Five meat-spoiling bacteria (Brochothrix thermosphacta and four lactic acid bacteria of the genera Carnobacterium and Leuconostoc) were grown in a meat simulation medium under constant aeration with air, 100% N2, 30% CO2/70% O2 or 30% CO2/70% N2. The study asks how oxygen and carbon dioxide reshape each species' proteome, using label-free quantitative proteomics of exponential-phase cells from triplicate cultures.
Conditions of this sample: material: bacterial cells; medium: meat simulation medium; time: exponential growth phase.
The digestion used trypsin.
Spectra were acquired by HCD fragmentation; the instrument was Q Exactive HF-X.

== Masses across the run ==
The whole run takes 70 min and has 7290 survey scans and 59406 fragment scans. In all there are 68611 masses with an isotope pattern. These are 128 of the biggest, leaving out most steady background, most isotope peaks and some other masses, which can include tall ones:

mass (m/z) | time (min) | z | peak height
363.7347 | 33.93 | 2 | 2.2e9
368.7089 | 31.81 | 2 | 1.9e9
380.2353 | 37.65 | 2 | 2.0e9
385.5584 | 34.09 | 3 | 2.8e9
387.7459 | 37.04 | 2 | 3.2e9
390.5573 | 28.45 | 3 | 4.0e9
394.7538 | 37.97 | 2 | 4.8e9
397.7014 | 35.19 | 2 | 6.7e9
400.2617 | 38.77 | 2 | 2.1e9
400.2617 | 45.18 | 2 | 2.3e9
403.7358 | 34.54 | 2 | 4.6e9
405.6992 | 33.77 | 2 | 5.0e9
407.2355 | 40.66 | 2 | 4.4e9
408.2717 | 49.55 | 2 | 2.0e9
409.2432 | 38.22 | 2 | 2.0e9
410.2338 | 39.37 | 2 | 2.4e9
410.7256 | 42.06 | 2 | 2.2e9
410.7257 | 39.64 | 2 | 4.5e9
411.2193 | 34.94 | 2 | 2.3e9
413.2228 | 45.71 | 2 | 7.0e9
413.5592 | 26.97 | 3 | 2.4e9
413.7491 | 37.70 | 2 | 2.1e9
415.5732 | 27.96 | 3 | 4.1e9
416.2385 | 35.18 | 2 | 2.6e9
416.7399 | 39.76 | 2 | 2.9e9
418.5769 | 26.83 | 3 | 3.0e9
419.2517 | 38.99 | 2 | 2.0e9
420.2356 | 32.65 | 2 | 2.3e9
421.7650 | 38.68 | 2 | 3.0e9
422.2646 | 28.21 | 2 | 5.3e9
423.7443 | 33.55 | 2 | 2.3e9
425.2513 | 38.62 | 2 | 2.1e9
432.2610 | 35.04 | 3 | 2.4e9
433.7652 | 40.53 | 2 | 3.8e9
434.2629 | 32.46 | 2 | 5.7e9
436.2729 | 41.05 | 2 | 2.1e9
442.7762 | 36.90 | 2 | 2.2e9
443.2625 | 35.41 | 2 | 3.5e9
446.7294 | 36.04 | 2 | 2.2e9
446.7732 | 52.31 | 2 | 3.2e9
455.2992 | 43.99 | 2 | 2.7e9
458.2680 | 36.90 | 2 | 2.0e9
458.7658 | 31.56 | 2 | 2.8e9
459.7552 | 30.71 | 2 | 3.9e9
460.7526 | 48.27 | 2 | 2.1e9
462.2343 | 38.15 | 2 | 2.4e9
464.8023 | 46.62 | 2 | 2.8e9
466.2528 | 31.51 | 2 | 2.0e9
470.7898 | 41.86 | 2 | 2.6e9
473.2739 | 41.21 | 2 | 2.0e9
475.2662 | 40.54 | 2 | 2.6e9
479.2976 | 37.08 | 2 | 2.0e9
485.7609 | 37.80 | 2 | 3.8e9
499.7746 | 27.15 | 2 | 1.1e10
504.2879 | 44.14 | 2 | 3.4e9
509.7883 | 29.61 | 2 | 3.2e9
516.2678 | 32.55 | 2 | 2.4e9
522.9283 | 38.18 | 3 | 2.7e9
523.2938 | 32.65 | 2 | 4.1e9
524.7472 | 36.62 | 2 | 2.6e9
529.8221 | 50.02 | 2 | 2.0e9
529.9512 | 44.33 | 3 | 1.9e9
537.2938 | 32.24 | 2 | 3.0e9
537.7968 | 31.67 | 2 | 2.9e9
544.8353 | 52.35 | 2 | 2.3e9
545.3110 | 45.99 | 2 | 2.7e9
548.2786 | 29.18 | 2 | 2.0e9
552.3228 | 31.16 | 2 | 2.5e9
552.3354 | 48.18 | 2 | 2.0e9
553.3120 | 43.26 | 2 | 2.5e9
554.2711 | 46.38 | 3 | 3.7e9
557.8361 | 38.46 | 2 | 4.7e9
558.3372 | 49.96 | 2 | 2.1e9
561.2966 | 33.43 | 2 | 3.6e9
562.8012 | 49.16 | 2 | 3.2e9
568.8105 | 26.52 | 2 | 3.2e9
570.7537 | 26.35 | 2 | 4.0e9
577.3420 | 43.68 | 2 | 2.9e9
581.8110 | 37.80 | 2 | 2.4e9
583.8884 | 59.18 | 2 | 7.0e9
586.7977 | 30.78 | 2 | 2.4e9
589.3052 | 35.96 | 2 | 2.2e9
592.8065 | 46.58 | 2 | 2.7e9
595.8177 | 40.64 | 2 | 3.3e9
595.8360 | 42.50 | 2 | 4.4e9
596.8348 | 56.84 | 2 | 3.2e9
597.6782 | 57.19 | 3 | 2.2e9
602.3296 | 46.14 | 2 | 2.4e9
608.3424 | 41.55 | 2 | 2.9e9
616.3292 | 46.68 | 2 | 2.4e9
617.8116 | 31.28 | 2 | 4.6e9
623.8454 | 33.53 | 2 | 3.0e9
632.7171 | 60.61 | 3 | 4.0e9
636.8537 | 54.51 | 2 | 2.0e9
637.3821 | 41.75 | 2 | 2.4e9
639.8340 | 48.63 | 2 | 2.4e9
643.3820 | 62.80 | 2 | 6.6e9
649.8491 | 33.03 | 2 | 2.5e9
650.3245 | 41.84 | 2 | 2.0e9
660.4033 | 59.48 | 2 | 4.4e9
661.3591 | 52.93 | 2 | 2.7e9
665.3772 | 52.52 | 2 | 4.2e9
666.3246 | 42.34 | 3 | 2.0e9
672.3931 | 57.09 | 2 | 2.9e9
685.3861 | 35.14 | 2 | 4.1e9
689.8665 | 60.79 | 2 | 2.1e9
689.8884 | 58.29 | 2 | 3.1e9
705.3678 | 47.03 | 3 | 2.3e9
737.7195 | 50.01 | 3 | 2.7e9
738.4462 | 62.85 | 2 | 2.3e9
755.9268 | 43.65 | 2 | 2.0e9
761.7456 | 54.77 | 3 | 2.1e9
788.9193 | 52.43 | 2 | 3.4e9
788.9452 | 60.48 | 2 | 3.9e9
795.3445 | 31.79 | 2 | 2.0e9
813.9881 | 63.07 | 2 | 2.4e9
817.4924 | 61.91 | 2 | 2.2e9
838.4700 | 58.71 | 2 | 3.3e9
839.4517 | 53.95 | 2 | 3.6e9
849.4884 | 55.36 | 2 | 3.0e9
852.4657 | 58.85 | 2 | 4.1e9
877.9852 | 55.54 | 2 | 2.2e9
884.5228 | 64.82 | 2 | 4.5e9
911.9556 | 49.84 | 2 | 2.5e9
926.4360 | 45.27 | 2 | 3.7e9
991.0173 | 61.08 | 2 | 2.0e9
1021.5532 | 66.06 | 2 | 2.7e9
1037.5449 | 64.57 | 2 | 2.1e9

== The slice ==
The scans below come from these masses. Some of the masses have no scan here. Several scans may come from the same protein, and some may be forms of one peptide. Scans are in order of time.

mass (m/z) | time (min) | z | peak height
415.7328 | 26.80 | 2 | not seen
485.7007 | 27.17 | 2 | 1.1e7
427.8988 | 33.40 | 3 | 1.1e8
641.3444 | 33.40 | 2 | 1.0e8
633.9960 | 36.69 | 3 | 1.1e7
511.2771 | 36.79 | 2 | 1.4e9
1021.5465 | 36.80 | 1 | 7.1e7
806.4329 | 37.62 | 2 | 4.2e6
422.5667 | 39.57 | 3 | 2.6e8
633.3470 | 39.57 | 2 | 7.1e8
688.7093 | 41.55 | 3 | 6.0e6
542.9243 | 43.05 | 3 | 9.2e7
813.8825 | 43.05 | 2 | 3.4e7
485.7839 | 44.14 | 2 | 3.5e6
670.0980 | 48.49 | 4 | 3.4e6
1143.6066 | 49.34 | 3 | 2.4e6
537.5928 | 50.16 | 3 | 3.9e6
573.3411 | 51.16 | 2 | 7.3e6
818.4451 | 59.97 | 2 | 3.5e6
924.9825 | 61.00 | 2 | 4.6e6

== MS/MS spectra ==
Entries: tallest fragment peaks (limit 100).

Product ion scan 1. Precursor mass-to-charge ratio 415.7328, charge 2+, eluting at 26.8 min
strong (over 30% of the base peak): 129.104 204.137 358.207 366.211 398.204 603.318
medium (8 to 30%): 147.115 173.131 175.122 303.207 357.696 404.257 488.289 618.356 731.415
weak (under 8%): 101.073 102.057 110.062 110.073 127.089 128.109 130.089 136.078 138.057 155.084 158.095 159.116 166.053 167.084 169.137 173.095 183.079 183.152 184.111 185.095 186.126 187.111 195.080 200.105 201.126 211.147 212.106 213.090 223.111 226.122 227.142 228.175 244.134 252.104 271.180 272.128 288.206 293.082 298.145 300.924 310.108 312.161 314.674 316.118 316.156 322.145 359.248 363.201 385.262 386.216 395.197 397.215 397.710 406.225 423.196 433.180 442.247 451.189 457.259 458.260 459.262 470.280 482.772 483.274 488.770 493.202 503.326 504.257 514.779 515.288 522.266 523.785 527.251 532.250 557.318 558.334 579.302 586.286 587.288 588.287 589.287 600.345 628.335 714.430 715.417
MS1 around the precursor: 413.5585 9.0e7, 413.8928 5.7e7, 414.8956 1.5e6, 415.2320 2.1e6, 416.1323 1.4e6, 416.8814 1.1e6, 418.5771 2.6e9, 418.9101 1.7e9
Peptide: NPDVTVGK selected as M+1
ID confidence: 0.99
Protein: Elongation factor Ts (tsf, A0A1D2K631)
Peaks accounted for: y1-18 at 129.104 | y1-17 at 130.089 | y1 at 147.115 | a2 at 184.111 | y2-18 at 186.126 | y2-17 at 187.111 | b2-17 at 195.080 | y2 at 204.137 | b2 at 212.106 | int. DVT-18 at 298.145 | y3 at 303.207 | b3-17 at 310.108 | int. PDV at 312.161 | int. DVT at 316.156 | y7^2 at 358.207 | y4 at 404.257 | precursor-18^2 at 406.225 | y5 at 503.326 | b5 at 527.251 | y6-18 at 600.345 | y6 at 618.356

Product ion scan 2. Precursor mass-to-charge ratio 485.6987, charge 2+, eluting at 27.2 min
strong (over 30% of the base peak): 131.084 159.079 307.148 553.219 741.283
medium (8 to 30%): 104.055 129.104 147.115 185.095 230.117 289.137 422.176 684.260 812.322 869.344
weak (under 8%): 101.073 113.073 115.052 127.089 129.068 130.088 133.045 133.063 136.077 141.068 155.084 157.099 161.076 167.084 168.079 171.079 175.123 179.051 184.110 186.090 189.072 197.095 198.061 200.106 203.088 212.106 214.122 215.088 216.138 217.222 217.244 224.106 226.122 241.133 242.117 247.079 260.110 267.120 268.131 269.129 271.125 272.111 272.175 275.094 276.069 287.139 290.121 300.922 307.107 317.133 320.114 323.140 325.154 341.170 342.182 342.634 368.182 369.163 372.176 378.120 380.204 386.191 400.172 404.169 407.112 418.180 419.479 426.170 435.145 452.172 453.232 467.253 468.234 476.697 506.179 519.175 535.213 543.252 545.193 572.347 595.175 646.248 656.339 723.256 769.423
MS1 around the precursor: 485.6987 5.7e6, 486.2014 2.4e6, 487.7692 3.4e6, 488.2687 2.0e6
Peptide: TGAGMMDC(cam)K
ID confidence: 0.99
Protein: Elongation factor Ts (tsf, A0A1D2K631)
Peaks accounted for: int. GA-28 at 101.073 | Imm-M at 104.055 | int. GA at 129.068 | y1-18 at 129.104 | y1-17 at 130.088 | a2 at 131.084 | Imm-C(cam) at 133.045 | b2-18 at 141.068 | y1 at 147.115 | b2 at 159.079 | int. GM-28 at 161.076 | int. GAG at 186.090 | int. GM at 189.072 | b3-18 at 212.106 | b3 at 230.117 | int. MD at 247.079 | int. AGM at 260.110 | b4-18 at 269.129 | int. DC(cam) at 276.069 | b4 at 287.139 | y2-18 at 289.137 | y2-17 at 290.121 | y2 at 307.148 | int. GAGM at 317.133 | int. GMM at 320.114 | y5^2 at 342.634 | int. MMD at 378.120 | b5-18 at 400.172 | y3-18 at 404.169 | int. MDC(cam) at 407.112 | b5 at 418.180 | y3 at 422.176 | y8-18^2 at 426.170 | int. GMMD at 435.145 | precursor-18^2 at 476.697 | y4-18 at 535.213 | y4 at 553.219 | b7-18 at 646.248 | y5 at 684.260 | y6 at 741.283 | y7 at 812.322 | y8 at 869.344

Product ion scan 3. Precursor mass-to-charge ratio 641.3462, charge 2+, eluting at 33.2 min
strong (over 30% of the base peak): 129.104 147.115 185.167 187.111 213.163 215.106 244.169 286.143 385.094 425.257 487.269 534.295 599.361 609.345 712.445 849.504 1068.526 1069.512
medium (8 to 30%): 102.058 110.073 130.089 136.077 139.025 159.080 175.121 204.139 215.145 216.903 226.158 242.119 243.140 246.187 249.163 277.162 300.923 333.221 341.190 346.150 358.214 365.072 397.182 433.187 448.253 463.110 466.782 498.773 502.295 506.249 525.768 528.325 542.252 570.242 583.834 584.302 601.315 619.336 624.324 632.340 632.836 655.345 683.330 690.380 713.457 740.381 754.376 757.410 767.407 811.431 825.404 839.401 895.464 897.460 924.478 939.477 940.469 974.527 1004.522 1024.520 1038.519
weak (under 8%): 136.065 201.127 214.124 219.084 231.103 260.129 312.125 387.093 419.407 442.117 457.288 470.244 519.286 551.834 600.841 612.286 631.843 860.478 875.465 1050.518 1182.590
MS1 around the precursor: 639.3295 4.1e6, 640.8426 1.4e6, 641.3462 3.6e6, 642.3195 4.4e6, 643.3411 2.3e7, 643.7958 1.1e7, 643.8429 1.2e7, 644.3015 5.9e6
Peptide: DVAM(ox)HIAAVNPK
ID confidence: 0.99
Protein: Elongation factor Ts (tsf, A0A1D2K631)
Peaks accounted for: Imm-H at 110.073 | y1-18 at 129.104 | y1-17 at 130.089 | y1 at 147.115 | a2 at 187.111 | b2 at 215.106 | y2-18 at 226.158 | y2 at 244.169 | b3 at 286.143 | y3-17 at 341.190 | y3 at 358.214 | y8^2 at 425.257 | y4 at 457.288 | y9^2 at 498.773 | y10-64^2 at 502.295 | y5 at 528.325 | y10^2 at 534.295 | y11-64^2 at 551.834 | b5 at 570.242 | y11^2 at 583.834 | y6 at 599.361 | precursor-64^2 at 609.345 | precursor-18^2 at 632.340 | precursor-17^2 at 632.836 | b6 at 683.330 | y7 at 712.445 | b8 at 825.404 | y8 at 849.504 | b9-64 at 860.478 | b9 at 924.478 | b10 at 1038.519

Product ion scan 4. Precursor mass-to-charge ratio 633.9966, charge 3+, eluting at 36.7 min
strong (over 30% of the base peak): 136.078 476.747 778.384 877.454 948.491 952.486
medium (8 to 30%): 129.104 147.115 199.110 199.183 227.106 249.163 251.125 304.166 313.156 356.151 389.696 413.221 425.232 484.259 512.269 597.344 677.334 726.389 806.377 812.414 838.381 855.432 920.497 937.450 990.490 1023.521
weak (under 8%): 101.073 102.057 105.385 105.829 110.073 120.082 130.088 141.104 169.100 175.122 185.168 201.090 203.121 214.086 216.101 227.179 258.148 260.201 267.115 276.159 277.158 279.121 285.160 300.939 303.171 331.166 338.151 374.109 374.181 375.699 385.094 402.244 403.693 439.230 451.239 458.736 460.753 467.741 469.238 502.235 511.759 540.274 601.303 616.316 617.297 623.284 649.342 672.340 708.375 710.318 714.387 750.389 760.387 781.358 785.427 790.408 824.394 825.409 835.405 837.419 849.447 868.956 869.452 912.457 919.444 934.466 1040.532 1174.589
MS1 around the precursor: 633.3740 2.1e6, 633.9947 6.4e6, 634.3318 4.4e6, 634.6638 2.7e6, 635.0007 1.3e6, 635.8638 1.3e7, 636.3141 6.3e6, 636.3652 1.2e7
Peptide: YITRDEVAPEELAHEK
ID confidence: 0.99
Protein: Elongation factor Ts (tsf, A0A1D2K631)
Peaks accounted for: Imm-E at 102.057 | Imm-H at 110.073 | y1-18 at 129.104 | y1-17 at 130.088 | Imm-Y at 136.078 | int. AP-28 at 141.104 | y1 at 147.115 | int. AP at 169.100 | int. PE-28 at 199.110 | int. PE at 227.106 | a2 at 249.163 | y2-18 at 258.148 | int. HE at 267.115 | y2 at 276.159 | b2 at 277.158 | int. AHE at 338.151 | int. PEE at 356.151 | b6^2 at 389.696 | y3 at 413.221 | b7^2 at 439.230 | int. ELAH at 451.239 | y8-18^2 at 467.741 | int. PEEL at 469.238 | y8^2 at 476.747 | y4 at 484.259 | int. TRDE at 502.235 | y9^2 at 512.269 | int. PEELA at 540.274 | y5 at 597.344 | b5 at 649.342 | int. PEELAH at 677.334 | y6-18 at 708.375 | y6 at 726.389 | a6 at 750.389 | b6 at 778.384 | y14^2 at 812.414 | y7-18 at 837.419 | y7 at 855.432 | y15^2 at 868.956 | y15^2 M+1 at 869.452 | b7 at 877.454 | a8 at 920.497 | b8 at 948.491 | y8 at 952.486 | y9 at 1023.521 | b10 at 1174.589
Further peaks fit a co-eluting peptide: GSSVVGASGFDER (2+, m/z 634.31): y1 at 175.122 | y2 at 304.166 | b4 at 331.166 | y5 at 623.284 | y6 at 710.318 | y7 at 781.358 | y8 at 838.381 | y9 at 937.450

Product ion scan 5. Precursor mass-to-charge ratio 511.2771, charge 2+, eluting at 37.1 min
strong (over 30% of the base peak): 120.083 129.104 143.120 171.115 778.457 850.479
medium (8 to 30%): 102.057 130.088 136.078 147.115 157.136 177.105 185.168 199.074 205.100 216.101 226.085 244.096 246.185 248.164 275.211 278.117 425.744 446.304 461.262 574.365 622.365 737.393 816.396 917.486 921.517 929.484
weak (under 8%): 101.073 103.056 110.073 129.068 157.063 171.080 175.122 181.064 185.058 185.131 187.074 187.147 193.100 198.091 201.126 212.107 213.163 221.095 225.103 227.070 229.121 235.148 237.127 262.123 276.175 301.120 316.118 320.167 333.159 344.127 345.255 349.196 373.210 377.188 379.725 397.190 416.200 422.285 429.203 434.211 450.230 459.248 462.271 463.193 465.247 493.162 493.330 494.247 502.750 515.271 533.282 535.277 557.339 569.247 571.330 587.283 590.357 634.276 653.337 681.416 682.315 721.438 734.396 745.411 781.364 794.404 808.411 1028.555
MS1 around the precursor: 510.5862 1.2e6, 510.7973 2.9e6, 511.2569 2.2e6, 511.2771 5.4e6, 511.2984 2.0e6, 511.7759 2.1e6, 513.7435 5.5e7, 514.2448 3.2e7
Peptide: NEGFQTVVK
ID confidence: 0.99
Protein: Elongation factor Ts (tsf, A0A1D2K631)
Peaks accounted for: Imm-Q at 101.073 | Imm-E at 102.057 | Imm-F at 120.083 | y1-18 at 129.104 | y1-17 at 130.088 | y1 at 147.115 | a2 at 216.101 | b2-18 at 226.085 | b2-17 at 227.070 | b2 at 244.096 | y2 at 246.185 | b3 at 301.120 | int. GFQ at 333.159 | y3 at 345.255 | int. FQT at 377.188 | int. GFQT at 434.211 | y4 at 446.304 | y5-17 at 557.339 | y5 at 574.365 | y6 at 721.438 | y7 at 778.457
Further peaks fit a co-eluting peptide: VALDEAFKK (2+, m/z 510.80): b2 at 171.115 | y2 at 275.211 | y3 at 422.285 | y5 at 622.365 | y6 at 737.393 | y7 at 850.479 | y8 at 921.517

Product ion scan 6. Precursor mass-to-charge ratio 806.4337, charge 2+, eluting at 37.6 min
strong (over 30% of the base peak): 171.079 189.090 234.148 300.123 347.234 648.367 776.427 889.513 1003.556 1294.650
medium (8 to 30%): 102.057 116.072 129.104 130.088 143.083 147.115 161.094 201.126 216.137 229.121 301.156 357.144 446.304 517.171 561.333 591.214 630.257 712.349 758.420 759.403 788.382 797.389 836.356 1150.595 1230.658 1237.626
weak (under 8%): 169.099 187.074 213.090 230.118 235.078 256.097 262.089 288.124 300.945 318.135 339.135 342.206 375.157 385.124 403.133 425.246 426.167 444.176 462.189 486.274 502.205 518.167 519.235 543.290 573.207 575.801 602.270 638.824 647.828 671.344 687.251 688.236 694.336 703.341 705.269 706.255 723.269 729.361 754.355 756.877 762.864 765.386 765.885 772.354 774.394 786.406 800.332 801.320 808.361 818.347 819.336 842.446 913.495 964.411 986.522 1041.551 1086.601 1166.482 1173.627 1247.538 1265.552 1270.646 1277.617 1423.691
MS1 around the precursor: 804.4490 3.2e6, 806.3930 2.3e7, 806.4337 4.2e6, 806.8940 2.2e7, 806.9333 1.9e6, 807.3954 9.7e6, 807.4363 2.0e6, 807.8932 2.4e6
Peptide: EVLTQQALNEGKPAN
ID confidence: 0.45
Protein: Elongation factor Ts (tsf, A0A1D2K631), if the peptide is right
Peaks accounted for: a1 at 102.057 | y2-17 at 187.074 | a2 at 201.126 | b2 at 229.121 | y3 at 301.156 | b3 at 342.206 | b4-18 at 425.246 | y5 at 486.274 | y7 at 729.361 | y8 at 842.446 | y9 at 913.495 | y10 at 1041.551 | y12 at 1270.646

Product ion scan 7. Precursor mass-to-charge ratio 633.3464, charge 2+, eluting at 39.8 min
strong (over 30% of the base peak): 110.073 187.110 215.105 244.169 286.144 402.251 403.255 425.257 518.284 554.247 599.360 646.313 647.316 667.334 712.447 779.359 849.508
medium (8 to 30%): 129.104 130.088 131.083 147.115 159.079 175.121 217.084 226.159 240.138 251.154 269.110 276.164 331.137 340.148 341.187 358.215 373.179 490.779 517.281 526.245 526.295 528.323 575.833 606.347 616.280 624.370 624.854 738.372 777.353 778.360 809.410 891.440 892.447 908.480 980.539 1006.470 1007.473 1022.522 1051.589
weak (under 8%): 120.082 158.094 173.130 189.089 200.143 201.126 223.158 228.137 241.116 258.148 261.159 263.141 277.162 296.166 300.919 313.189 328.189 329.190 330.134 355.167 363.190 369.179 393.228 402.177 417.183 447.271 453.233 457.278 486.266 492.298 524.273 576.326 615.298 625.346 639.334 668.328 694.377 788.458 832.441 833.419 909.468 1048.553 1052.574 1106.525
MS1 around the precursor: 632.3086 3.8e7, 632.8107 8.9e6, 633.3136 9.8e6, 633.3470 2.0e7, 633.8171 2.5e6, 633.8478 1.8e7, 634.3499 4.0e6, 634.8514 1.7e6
Compared with scan 3, the neutral mass is about 16.00 Da lighter. Recurring here: that scan's y1, y2, y3, y5, y6, y7, y8 and y8^2. Moved by the same mass: scan 3's b5 to 554.247, b6 to 667.334, b8 to 809.410, b9 to 908.480, b10 to 1022.522.
Peptide: DVAMHIAAVNPK
ID confidence: 0.99
Protein: Elongation factor Ts (tsf, A0A1D2K631)
Peaks accounted for: Imm-H at 110.073 | y1-18 at 129.104 | y1-17 at 130.088 | y1 at 147.115 | a2 at 187.110 | b2 at 215.105 | int. HI-28 at 223.158 | y2-18 at 226.159 | int. MH-28 at 241.116 | y2 at 244.169 | int. HI at 251.154 | a3 at 258.148 | int. MH at 269.110 | b3 at 286.144 | int. AMH at 340.148 | y3-17 at 341.187 | y3 at 358.215 | int. HIAA at 393.228 | b4 at 417.183 | y8^2 at 425.257 | int. AMHI at 453.233 | y9^2 at 490.779 | y10^2 at 526.295 | y5 at 528.323 | b5 at 554.247 | y11^2 at 575.833 | y6 at 599.360 | a6 at 639.334 | b6 at 667.334 | y7 at 712.447 | b7 at 738.372 | b8 at 809.410 | y8 at 849.508 | b9 at 908.480 | b10 at 1022.522 | y10 at 1051.589

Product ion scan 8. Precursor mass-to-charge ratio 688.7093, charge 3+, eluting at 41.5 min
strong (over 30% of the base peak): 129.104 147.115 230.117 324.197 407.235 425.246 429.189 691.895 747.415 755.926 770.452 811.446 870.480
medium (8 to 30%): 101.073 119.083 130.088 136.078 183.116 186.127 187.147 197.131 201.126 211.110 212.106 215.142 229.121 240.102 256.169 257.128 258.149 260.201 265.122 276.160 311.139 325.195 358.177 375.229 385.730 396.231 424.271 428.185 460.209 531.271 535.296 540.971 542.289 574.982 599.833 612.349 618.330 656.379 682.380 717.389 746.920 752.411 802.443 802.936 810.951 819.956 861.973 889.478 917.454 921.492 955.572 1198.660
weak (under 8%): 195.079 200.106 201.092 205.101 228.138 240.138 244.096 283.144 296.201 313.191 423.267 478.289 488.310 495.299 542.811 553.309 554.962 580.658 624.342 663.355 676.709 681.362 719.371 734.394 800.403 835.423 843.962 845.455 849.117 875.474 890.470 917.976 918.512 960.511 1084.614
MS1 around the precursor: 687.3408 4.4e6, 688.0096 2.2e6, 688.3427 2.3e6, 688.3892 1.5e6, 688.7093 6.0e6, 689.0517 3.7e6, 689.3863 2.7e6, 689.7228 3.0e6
Peptide: none found

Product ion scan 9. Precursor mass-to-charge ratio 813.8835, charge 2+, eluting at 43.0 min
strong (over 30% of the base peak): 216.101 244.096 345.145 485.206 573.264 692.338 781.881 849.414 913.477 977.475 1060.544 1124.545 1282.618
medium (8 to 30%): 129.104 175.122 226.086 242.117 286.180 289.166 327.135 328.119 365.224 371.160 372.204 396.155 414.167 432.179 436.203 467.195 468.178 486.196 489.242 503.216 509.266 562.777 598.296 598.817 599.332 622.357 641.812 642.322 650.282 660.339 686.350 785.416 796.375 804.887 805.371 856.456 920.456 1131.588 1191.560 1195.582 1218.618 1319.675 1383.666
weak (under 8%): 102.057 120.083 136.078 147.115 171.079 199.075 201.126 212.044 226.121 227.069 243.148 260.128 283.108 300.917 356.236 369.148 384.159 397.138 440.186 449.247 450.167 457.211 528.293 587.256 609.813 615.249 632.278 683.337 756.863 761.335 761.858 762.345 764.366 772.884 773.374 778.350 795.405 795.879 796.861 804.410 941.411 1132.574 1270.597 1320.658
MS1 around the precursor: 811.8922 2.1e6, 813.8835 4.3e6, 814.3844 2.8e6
Peptide: NETSAFGAYLHM(ox)GGR
ID confidence: 0.99
Protein: Elongation factor Ts (tsf, A0A1D2K631)
Peaks accounted for: Imm-E at 102.057 | Imm-F at 120.083 | Imm-Y at 136.078 | y1 at 175.122 | a2 at 216.101 | b2-18 at 226.086 | b2-17 at 227.069 | int. TSA-18 at 242.117 | b2 at 244.096 | int. TSA at 260.128 | y3 at 289.166 | b3-18 at 327.135 | b3-17 at 328.119 | b3 at 345.145 | y4-64 at 372.204 | b4-18 at 414.167 | b4 at 432.179 | y4 at 436.203 | b5-18 at 485.206 | y9^2 at 489.242 | b5 at 503.216 | y5-64 at 509.266 | y10^2 at 562.777 | y5 at 573.264 | y11^2 at 598.296 | y12-64^2 at 609.813 | b6-18 at 632.278 | y12^2 at 641.812 | b6 at 650.282 | y13-64^2 at 660.339 | y13-18^2 at 683.337 | y6 at 686.350 | y13^2 at 692.338 | y14^2 at 756.863 | b8 at 778.350 | precursor-64^2 at 781.881 | y7-64 at 785.416 | precursor-17^2 at 805.371 | y7 at 849.414 | y8-64 at 856.456 | y9-64 at 913.477 | y8 at 920.456 | b9 at 941.411 | y9 at 977.475 | y10-64 at 1060.544 | y10 at 1124.545 | y11-64 at 1131.588 | b11 at 1191.560 | y11 at 1195.582 | y12-64 at 1218.618 | y12 at 1282.618 | y13-64 at 1319.675 | y13 at 1383.666

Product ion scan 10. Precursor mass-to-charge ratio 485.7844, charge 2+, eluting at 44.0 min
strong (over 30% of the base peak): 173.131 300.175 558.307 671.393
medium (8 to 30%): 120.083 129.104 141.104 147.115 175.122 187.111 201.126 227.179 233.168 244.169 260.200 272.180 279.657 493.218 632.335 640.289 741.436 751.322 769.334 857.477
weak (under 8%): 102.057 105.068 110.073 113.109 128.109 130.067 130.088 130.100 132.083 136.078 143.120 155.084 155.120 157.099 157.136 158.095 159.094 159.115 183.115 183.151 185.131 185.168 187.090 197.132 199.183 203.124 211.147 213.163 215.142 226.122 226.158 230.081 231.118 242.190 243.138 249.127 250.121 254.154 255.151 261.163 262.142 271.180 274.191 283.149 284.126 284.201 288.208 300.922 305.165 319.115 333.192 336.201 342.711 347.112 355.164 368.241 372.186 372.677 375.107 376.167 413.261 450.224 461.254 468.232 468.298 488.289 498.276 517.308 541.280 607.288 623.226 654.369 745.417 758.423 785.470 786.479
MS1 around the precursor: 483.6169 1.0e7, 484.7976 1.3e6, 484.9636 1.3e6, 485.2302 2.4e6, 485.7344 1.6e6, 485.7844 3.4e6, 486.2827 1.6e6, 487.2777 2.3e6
Peptide: IWLPQSAR
ID confidence: 0.99
Protein: Putative Uroporphyrinogen-III synthase (BTBSAS_30161, A0A2X0QL65)
Peaks accounted for: y1-17 at 158.095 | Imm-W at 159.094 | y1 at 175.122 | a2 at 272.180 | y5^2 at 279.657 | b2 at 300.175 | y3 at 333.192 | y6^2 at 336.201 | b3 at 413.261 | y4 at 461.254 | y5-17 at 541.280 | y5 at 558.307 | y6-17 at 654.369 | y6 at 671.393 | y7 at 857.477

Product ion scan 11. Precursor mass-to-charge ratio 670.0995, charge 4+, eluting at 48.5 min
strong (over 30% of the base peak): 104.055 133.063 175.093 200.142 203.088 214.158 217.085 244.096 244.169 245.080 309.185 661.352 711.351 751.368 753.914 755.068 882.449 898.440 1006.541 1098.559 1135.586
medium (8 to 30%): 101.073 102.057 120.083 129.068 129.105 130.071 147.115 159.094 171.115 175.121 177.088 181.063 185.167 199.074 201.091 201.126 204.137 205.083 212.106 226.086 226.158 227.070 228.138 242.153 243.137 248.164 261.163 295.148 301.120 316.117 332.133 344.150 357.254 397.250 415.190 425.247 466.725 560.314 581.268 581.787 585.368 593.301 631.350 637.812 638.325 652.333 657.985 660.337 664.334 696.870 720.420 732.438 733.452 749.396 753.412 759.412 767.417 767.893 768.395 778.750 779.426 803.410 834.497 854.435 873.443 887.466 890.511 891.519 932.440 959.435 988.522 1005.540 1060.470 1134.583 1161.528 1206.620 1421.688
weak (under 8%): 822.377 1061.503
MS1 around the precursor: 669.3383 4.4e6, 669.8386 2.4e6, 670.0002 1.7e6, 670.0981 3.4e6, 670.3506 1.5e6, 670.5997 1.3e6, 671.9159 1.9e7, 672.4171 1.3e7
Peptide: DEVAPEELAHEKEVLTQQALNEGK
ID confidence: 0.90
Protein: Elongation factor Ts (tsf, A0A1D2K631)
Peaks accounted for: Imm-Q at 101.073 | Imm-E at 102.057 | y1-18 at 129.105 | y1 at 147.115 | y2 at 204.137 | a2 at 217.085 | b2-18 at 227.070 | b2 at 245.080 | b3 at 344.150 | b4 at 415.190 | y5 at 560.314 | y6 at 631.350 | y20^3 at 755.068 | y7 at 759.412 | y21^3 at 778.750 | y8 at 887.466 | y9 at 988.522

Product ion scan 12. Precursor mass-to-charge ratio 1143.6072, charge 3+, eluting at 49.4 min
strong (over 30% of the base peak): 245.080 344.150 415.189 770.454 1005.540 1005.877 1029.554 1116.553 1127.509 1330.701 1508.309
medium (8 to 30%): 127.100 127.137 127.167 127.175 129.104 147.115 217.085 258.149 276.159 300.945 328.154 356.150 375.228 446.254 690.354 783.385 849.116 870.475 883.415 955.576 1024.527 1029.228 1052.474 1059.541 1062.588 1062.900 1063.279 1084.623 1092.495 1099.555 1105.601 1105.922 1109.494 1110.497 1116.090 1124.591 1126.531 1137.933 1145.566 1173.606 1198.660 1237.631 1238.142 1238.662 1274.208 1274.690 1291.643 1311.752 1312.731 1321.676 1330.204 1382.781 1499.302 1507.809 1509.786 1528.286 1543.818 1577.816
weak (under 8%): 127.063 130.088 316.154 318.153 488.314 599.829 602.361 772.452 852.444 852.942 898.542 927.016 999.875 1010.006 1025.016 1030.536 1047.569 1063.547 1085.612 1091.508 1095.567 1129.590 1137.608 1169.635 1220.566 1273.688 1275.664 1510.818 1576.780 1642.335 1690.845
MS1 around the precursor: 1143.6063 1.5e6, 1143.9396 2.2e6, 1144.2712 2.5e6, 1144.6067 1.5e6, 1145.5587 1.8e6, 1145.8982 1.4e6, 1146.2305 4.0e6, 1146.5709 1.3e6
Against scan 11, the neutral mass is about 751.43 Da heavier. Shared peaks include scan 11's b2, b3, b4 and y1. Moved by the same mass, divided by the ion's charge: scan 11's y2 to 955.576 (y9 here), y5 to 1311.752 (y12 here), y6 to 1382.781 (y13 here), y7 to 1510.818 (y14 here), y21^3 to 1029.228 (y28^3 here).
Peptide: DEVAPEELAHEKEVLTQQALNEGKPANIVEK
ID confidence: 0.99
Protein: Elongation factor Ts (tsf, A0A1D2K631)
Peaks accounted for: y1-18 at 129.104 | y1-17 at 130.088 | y1 at 147.115 | a2 at 217.085 | b2 at 245.080 | y2-18 at 258.149 | y2 at 276.159 | a3 at 316.154 | b3 at 344.150 | int. PEE at 356.150 | y3 at 375.228 | b4 at 415.189 | y4 at 488.314 | y11^2 at 599.829 | y5 at 602.361 | y7 at 770.454 | y16^2 at 870.475 | b8 at 883.415 | y8 at 898.542 | y17^2 at 927.016 | y9 at 955.576 | y28^3 at 1029.228 | b19^2 at 1059.541 | y10 at 1084.623 | b10 at 1091.508 | b20^2 at 1116.090 | precursor-18^3 at 1137.608 | precursor-17^3 at 1137.933 | y21^2 at 1169.635 | y11 at 1198.660 | b11 at 1220.566 | b22^2 at 1237.631 | y22^2 at 1238.142 | y23^2 at 1273.688 | y12 at 1311.752 | b24-17^2 at 1321.676 | y24^2 at 1330.204 | y24^2 M+1 at 1330.701 | y13 at 1382.781 | y27-17^2 at 1499.302 | y27^2 at 1507.809 | y27^2 M+1 at 1508.309 | y14 at 1510.818 | b14 at 1576.780

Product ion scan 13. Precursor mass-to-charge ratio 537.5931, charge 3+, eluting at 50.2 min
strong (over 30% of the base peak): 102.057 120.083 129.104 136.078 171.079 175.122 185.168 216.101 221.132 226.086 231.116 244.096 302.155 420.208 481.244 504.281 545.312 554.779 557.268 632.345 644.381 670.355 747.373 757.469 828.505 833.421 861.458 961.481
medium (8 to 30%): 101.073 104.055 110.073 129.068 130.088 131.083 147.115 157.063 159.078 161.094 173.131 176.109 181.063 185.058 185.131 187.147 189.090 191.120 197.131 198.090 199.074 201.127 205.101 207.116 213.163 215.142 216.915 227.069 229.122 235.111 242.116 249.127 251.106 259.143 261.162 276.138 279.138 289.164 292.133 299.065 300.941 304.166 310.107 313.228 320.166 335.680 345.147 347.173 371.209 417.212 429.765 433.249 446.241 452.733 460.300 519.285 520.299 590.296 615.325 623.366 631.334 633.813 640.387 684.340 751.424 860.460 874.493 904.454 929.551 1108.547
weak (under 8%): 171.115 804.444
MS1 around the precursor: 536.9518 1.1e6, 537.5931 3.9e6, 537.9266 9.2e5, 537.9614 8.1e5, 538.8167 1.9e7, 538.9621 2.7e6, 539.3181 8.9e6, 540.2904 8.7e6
Against scan 9, the neutral mass is about 15.99 Da lighter. The peaks in common include scan 9's b2, b3, y1 and y3. Moved by the same mass: that scan's y4 to 420.208, y5 to 557.268, y6 to 670.355, y7 to 833.421, y8 to 904.454.
Peptide: NETSAFGAYLHMGGR
ID confidence: 0.99
Protein: Elongation factor Ts (tsf, A0A1D2K631)
Peaks accounted for: int. GA-28 at 101.073 | Imm-E at 102.057 | Imm-M at 104.055 | Imm-H at 110.073 | Imm-F at 120.083 | int. GA at 129.068 | int. SA-28 at 131.083 | Imm-Y at 136.078 | int. SA at 159.078 | int. TS-28 at 161.094 | int. TS-18 at 171.079 | y1 at 175.122 | int. TS at 189.090 | int. FG at 205.101 | int. AY-28 at 207.116 | a2 at 216.101 | b2-18 at 226.086 | b2-17 at 227.069 | int. AY at 235.111 | b2 at 244.096 | int. AFG at 276.138 | y5^2 at 279.138 | y3 at 289.164 | int. GAY at 292.133 | y6^2 at 335.680 | b3 at 345.147 | int. AFGA at 347.173 | y7^2 at 417.212 | y4 at 420.208 | y8^2 at 452.733 | y9^2 at 481.244 | y10^2 at 554.779 | y5 at 557.268 | y11^2 at 590.296 | y12^2 at 633.813 | y6 at 670.355 | y13^2 at 684.340 | y7 at 833.421 | y8 at 904.454 | y9 at 961.481 | y10 at 1108.547
Further peaks fit a co-eluting peptide: KALFYQLDQSLER (3+, m/z 537.63): y2 at 304.166 | b3 at 313.228 | b4 at 460.300 | y4 at 504.281 | b5 at 623.366 | y5 at 632.345 | y6 at 747.373 | b6 at 751.424 | y7 at 860.460

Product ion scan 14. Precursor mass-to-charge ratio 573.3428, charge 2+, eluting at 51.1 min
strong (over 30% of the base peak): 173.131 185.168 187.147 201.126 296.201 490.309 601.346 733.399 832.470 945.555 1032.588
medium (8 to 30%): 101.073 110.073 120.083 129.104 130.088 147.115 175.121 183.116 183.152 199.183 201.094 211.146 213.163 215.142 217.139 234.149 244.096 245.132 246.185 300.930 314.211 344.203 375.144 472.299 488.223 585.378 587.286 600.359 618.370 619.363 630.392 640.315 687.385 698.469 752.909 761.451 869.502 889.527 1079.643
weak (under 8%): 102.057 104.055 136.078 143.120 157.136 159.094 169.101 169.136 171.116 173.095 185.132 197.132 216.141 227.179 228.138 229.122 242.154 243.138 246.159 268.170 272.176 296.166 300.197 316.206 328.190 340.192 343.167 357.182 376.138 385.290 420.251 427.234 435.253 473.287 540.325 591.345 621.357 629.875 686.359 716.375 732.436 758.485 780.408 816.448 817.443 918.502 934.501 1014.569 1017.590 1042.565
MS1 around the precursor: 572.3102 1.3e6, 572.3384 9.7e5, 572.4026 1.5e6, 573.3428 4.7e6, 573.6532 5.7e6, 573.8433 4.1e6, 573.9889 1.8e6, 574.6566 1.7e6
Peptide: ISLVDQPFVK
ID confidence: 0.99
Protein: Elongation factor Ts (tsf, A0A1D2K631)
Peaks accounted for: Imm-Q at 101.073 | Imm-F at 120.083 | y1-18 at 129.104 | y1-17 at 130.088 | y1 at 147.115 | a2 at 173.131 | b2-18 at 183.116 | int. LV-28 at 185.168 | b2 at 201.126 | int. LV at 213.163 | int. PF-28 at 217.139 | int. DQ at 244.096 | int. PF at 245.132 | y2 at 246.185 | b3-18 at 296.201 | int. SLV at 300.197 | b3 at 314.211 | int. LVD at 328.190 | int. VDQ at 343.167 | int. PFV at 344.203 | y4-18 at 472.299 | int. DQPF at 488.223 | y4 at 490.309 | y5-17 at 601.346 | y5 at 618.370 | y6-17 at 716.375 | y6 at 733.399 | y7 at 832.470 | y8 at 945.555 | y9-18 at 1014.569 | y9 at 1032.588

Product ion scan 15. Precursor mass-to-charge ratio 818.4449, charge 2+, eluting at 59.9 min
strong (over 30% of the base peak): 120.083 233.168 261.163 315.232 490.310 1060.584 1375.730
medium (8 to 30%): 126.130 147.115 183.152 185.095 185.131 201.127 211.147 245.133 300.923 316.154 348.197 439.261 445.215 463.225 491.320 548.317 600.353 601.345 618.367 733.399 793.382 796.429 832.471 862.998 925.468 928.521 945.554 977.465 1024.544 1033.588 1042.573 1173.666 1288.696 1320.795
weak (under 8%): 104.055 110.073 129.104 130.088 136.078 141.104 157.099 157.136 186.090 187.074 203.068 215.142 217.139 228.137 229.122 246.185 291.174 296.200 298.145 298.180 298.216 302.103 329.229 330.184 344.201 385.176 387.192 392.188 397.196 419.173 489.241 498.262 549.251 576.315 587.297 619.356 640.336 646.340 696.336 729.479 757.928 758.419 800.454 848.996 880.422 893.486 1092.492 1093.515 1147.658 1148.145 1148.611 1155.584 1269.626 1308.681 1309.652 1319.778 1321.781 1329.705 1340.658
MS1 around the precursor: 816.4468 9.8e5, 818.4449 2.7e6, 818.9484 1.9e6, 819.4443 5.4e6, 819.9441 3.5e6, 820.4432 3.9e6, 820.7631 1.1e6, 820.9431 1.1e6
Relative to scan 14, the neutral mass is about 490.20 Da heavier. Shared peaks include scan 14's y1, y2, y4, y5, y6, y7 and y8.
Peptide: FLSDIS(fo)LVDQPFVK
ID confidence: 0.90
Protein: Elongation factor Ts (tsf, A0A1D2K631)
Peaks accounted for: Imm-F at 120.083 | y1-18 at 129.104 | y1-17 at 130.088 | y1 at 147.115 | int. LS at 201.127 | int. SD at 203.068 | int. PF-28 at 217.139 | int. DI at 229.122 | a2 at 233.168 | int. PF at 245.133 | y2 at 246.185 | b2 at 261.163 | int. LSD-18 at 298.145 | int. LSD at 316.154 | b3-18 at 330.184 | int. PFV at 344.201 | b3 at 348.197 | b4-18 at 445.215 | b4 at 463.225 | y4 at 490.310 | a5 at 548.317 | b5 at 576.315 | y5-17 at 601.345 | y5 at 618.367 | y6 at 733.399 | y7 at 832.471 | y8-17 at 928.521 | y8 at 945.554 | y9-18 at 1042.573 | y9 at 1060.584 | y10 at 1173.666 | y11 at 1288.696 | y12 at 1375.730

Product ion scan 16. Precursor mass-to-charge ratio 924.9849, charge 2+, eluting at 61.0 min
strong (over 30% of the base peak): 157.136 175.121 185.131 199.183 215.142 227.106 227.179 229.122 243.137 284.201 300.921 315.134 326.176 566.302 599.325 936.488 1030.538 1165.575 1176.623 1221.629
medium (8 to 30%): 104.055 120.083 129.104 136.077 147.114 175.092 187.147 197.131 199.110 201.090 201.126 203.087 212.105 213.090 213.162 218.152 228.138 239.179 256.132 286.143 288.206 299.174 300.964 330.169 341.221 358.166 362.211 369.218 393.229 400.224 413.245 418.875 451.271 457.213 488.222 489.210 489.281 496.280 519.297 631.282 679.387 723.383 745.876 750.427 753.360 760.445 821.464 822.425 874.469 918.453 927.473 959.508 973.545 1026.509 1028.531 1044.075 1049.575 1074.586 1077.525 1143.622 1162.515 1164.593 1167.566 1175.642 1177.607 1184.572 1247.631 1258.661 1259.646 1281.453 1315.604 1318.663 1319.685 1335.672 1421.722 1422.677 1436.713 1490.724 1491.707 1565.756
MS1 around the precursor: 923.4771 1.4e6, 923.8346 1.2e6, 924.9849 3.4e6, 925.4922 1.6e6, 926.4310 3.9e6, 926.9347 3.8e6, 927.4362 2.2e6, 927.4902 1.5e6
Peptide: ALVETNGDIDAAIDYLR
ID confidence: 0.99
Protein: Elongation factor Ts (tsf, A0A1D2K631)
Peaks accounted for: Imm-Y at 136.077 | a2 at 157.136 | y1 at 175.121 | b2 at 185.131 | b3 at 284.201 | int. GDI at 286.143 | y2 at 288.206 | int. VET at 330.169 | b4 at 413.245 | y3 at 451.271 | b5-18 at 496.280 | y4 at 566.302 | y5 at 679.387 | y6 at 750.427 | y7 at 821.464 | y8 at 936.488 | y9 at 1049.575 | y11 at 1221.629 | y12 at 1335.672 | y13 at 1436.713 | y14 at 1565.756

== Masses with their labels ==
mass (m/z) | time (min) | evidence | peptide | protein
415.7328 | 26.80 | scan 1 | NPDVTVGK selected as M+1 | tsf
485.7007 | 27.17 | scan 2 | TGAGMMDC(cam)K | tsf
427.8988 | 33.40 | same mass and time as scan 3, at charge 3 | DVAM(ox)HIAAVNPK | tsf
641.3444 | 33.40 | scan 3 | DVAM(ox)HIAAVNPK | tsf
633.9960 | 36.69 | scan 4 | YITRDEVAPEELAHEK | tsf
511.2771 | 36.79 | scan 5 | NEGFQTVVK | tsf
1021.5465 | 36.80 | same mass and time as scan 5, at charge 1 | NEGFQTVVK | tsf
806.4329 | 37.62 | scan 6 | EVLTQQALNEGKPAN (only a guess) | tsf, if the peptide is right
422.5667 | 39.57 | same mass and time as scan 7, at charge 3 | DVAMHIAAVNPK | tsf
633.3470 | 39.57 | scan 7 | DVAMHIAAVNPK | tsf
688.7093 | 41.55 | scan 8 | not assigned | -
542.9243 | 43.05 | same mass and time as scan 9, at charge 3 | NETSAFGAYLHM(ox)GGR | tsf
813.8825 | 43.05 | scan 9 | NETSAFGAYLHM(ox)GGR | tsf
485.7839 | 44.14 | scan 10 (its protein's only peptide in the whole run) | IWLPQSAR | Putative Uroporphyrinogen-III synthase (A0A2X0QL65) (rests on one peptide)
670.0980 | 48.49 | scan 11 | DEVAPEELAHEKEVLTQQALNEGK | tsf
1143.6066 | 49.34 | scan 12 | DEVAPEELAHEKEVLTQQALNEGKPANIVEK | tsf
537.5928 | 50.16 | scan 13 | NETSAFGAYLHMGGR | tsf
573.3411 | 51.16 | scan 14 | ISLVDQPFVK | tsf
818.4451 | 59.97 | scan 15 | FLSDIS(fo)LVDQPFVK | tsf
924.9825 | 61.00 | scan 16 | ALVETNGDIDAAIDYLR | tsf

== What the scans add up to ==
- Scans 1, 2, 3, 4, 5, 7, 9, 11, 12, 13, 14, 15 and 16: 11 peptides of Elongation factor Ts (tsf, A0A1D2K631). These scans cover residues 16-24, 26-42, 86-94, 148-162, 180-226 and 235-256 of its 294 residues. Scan 6 may belong here too.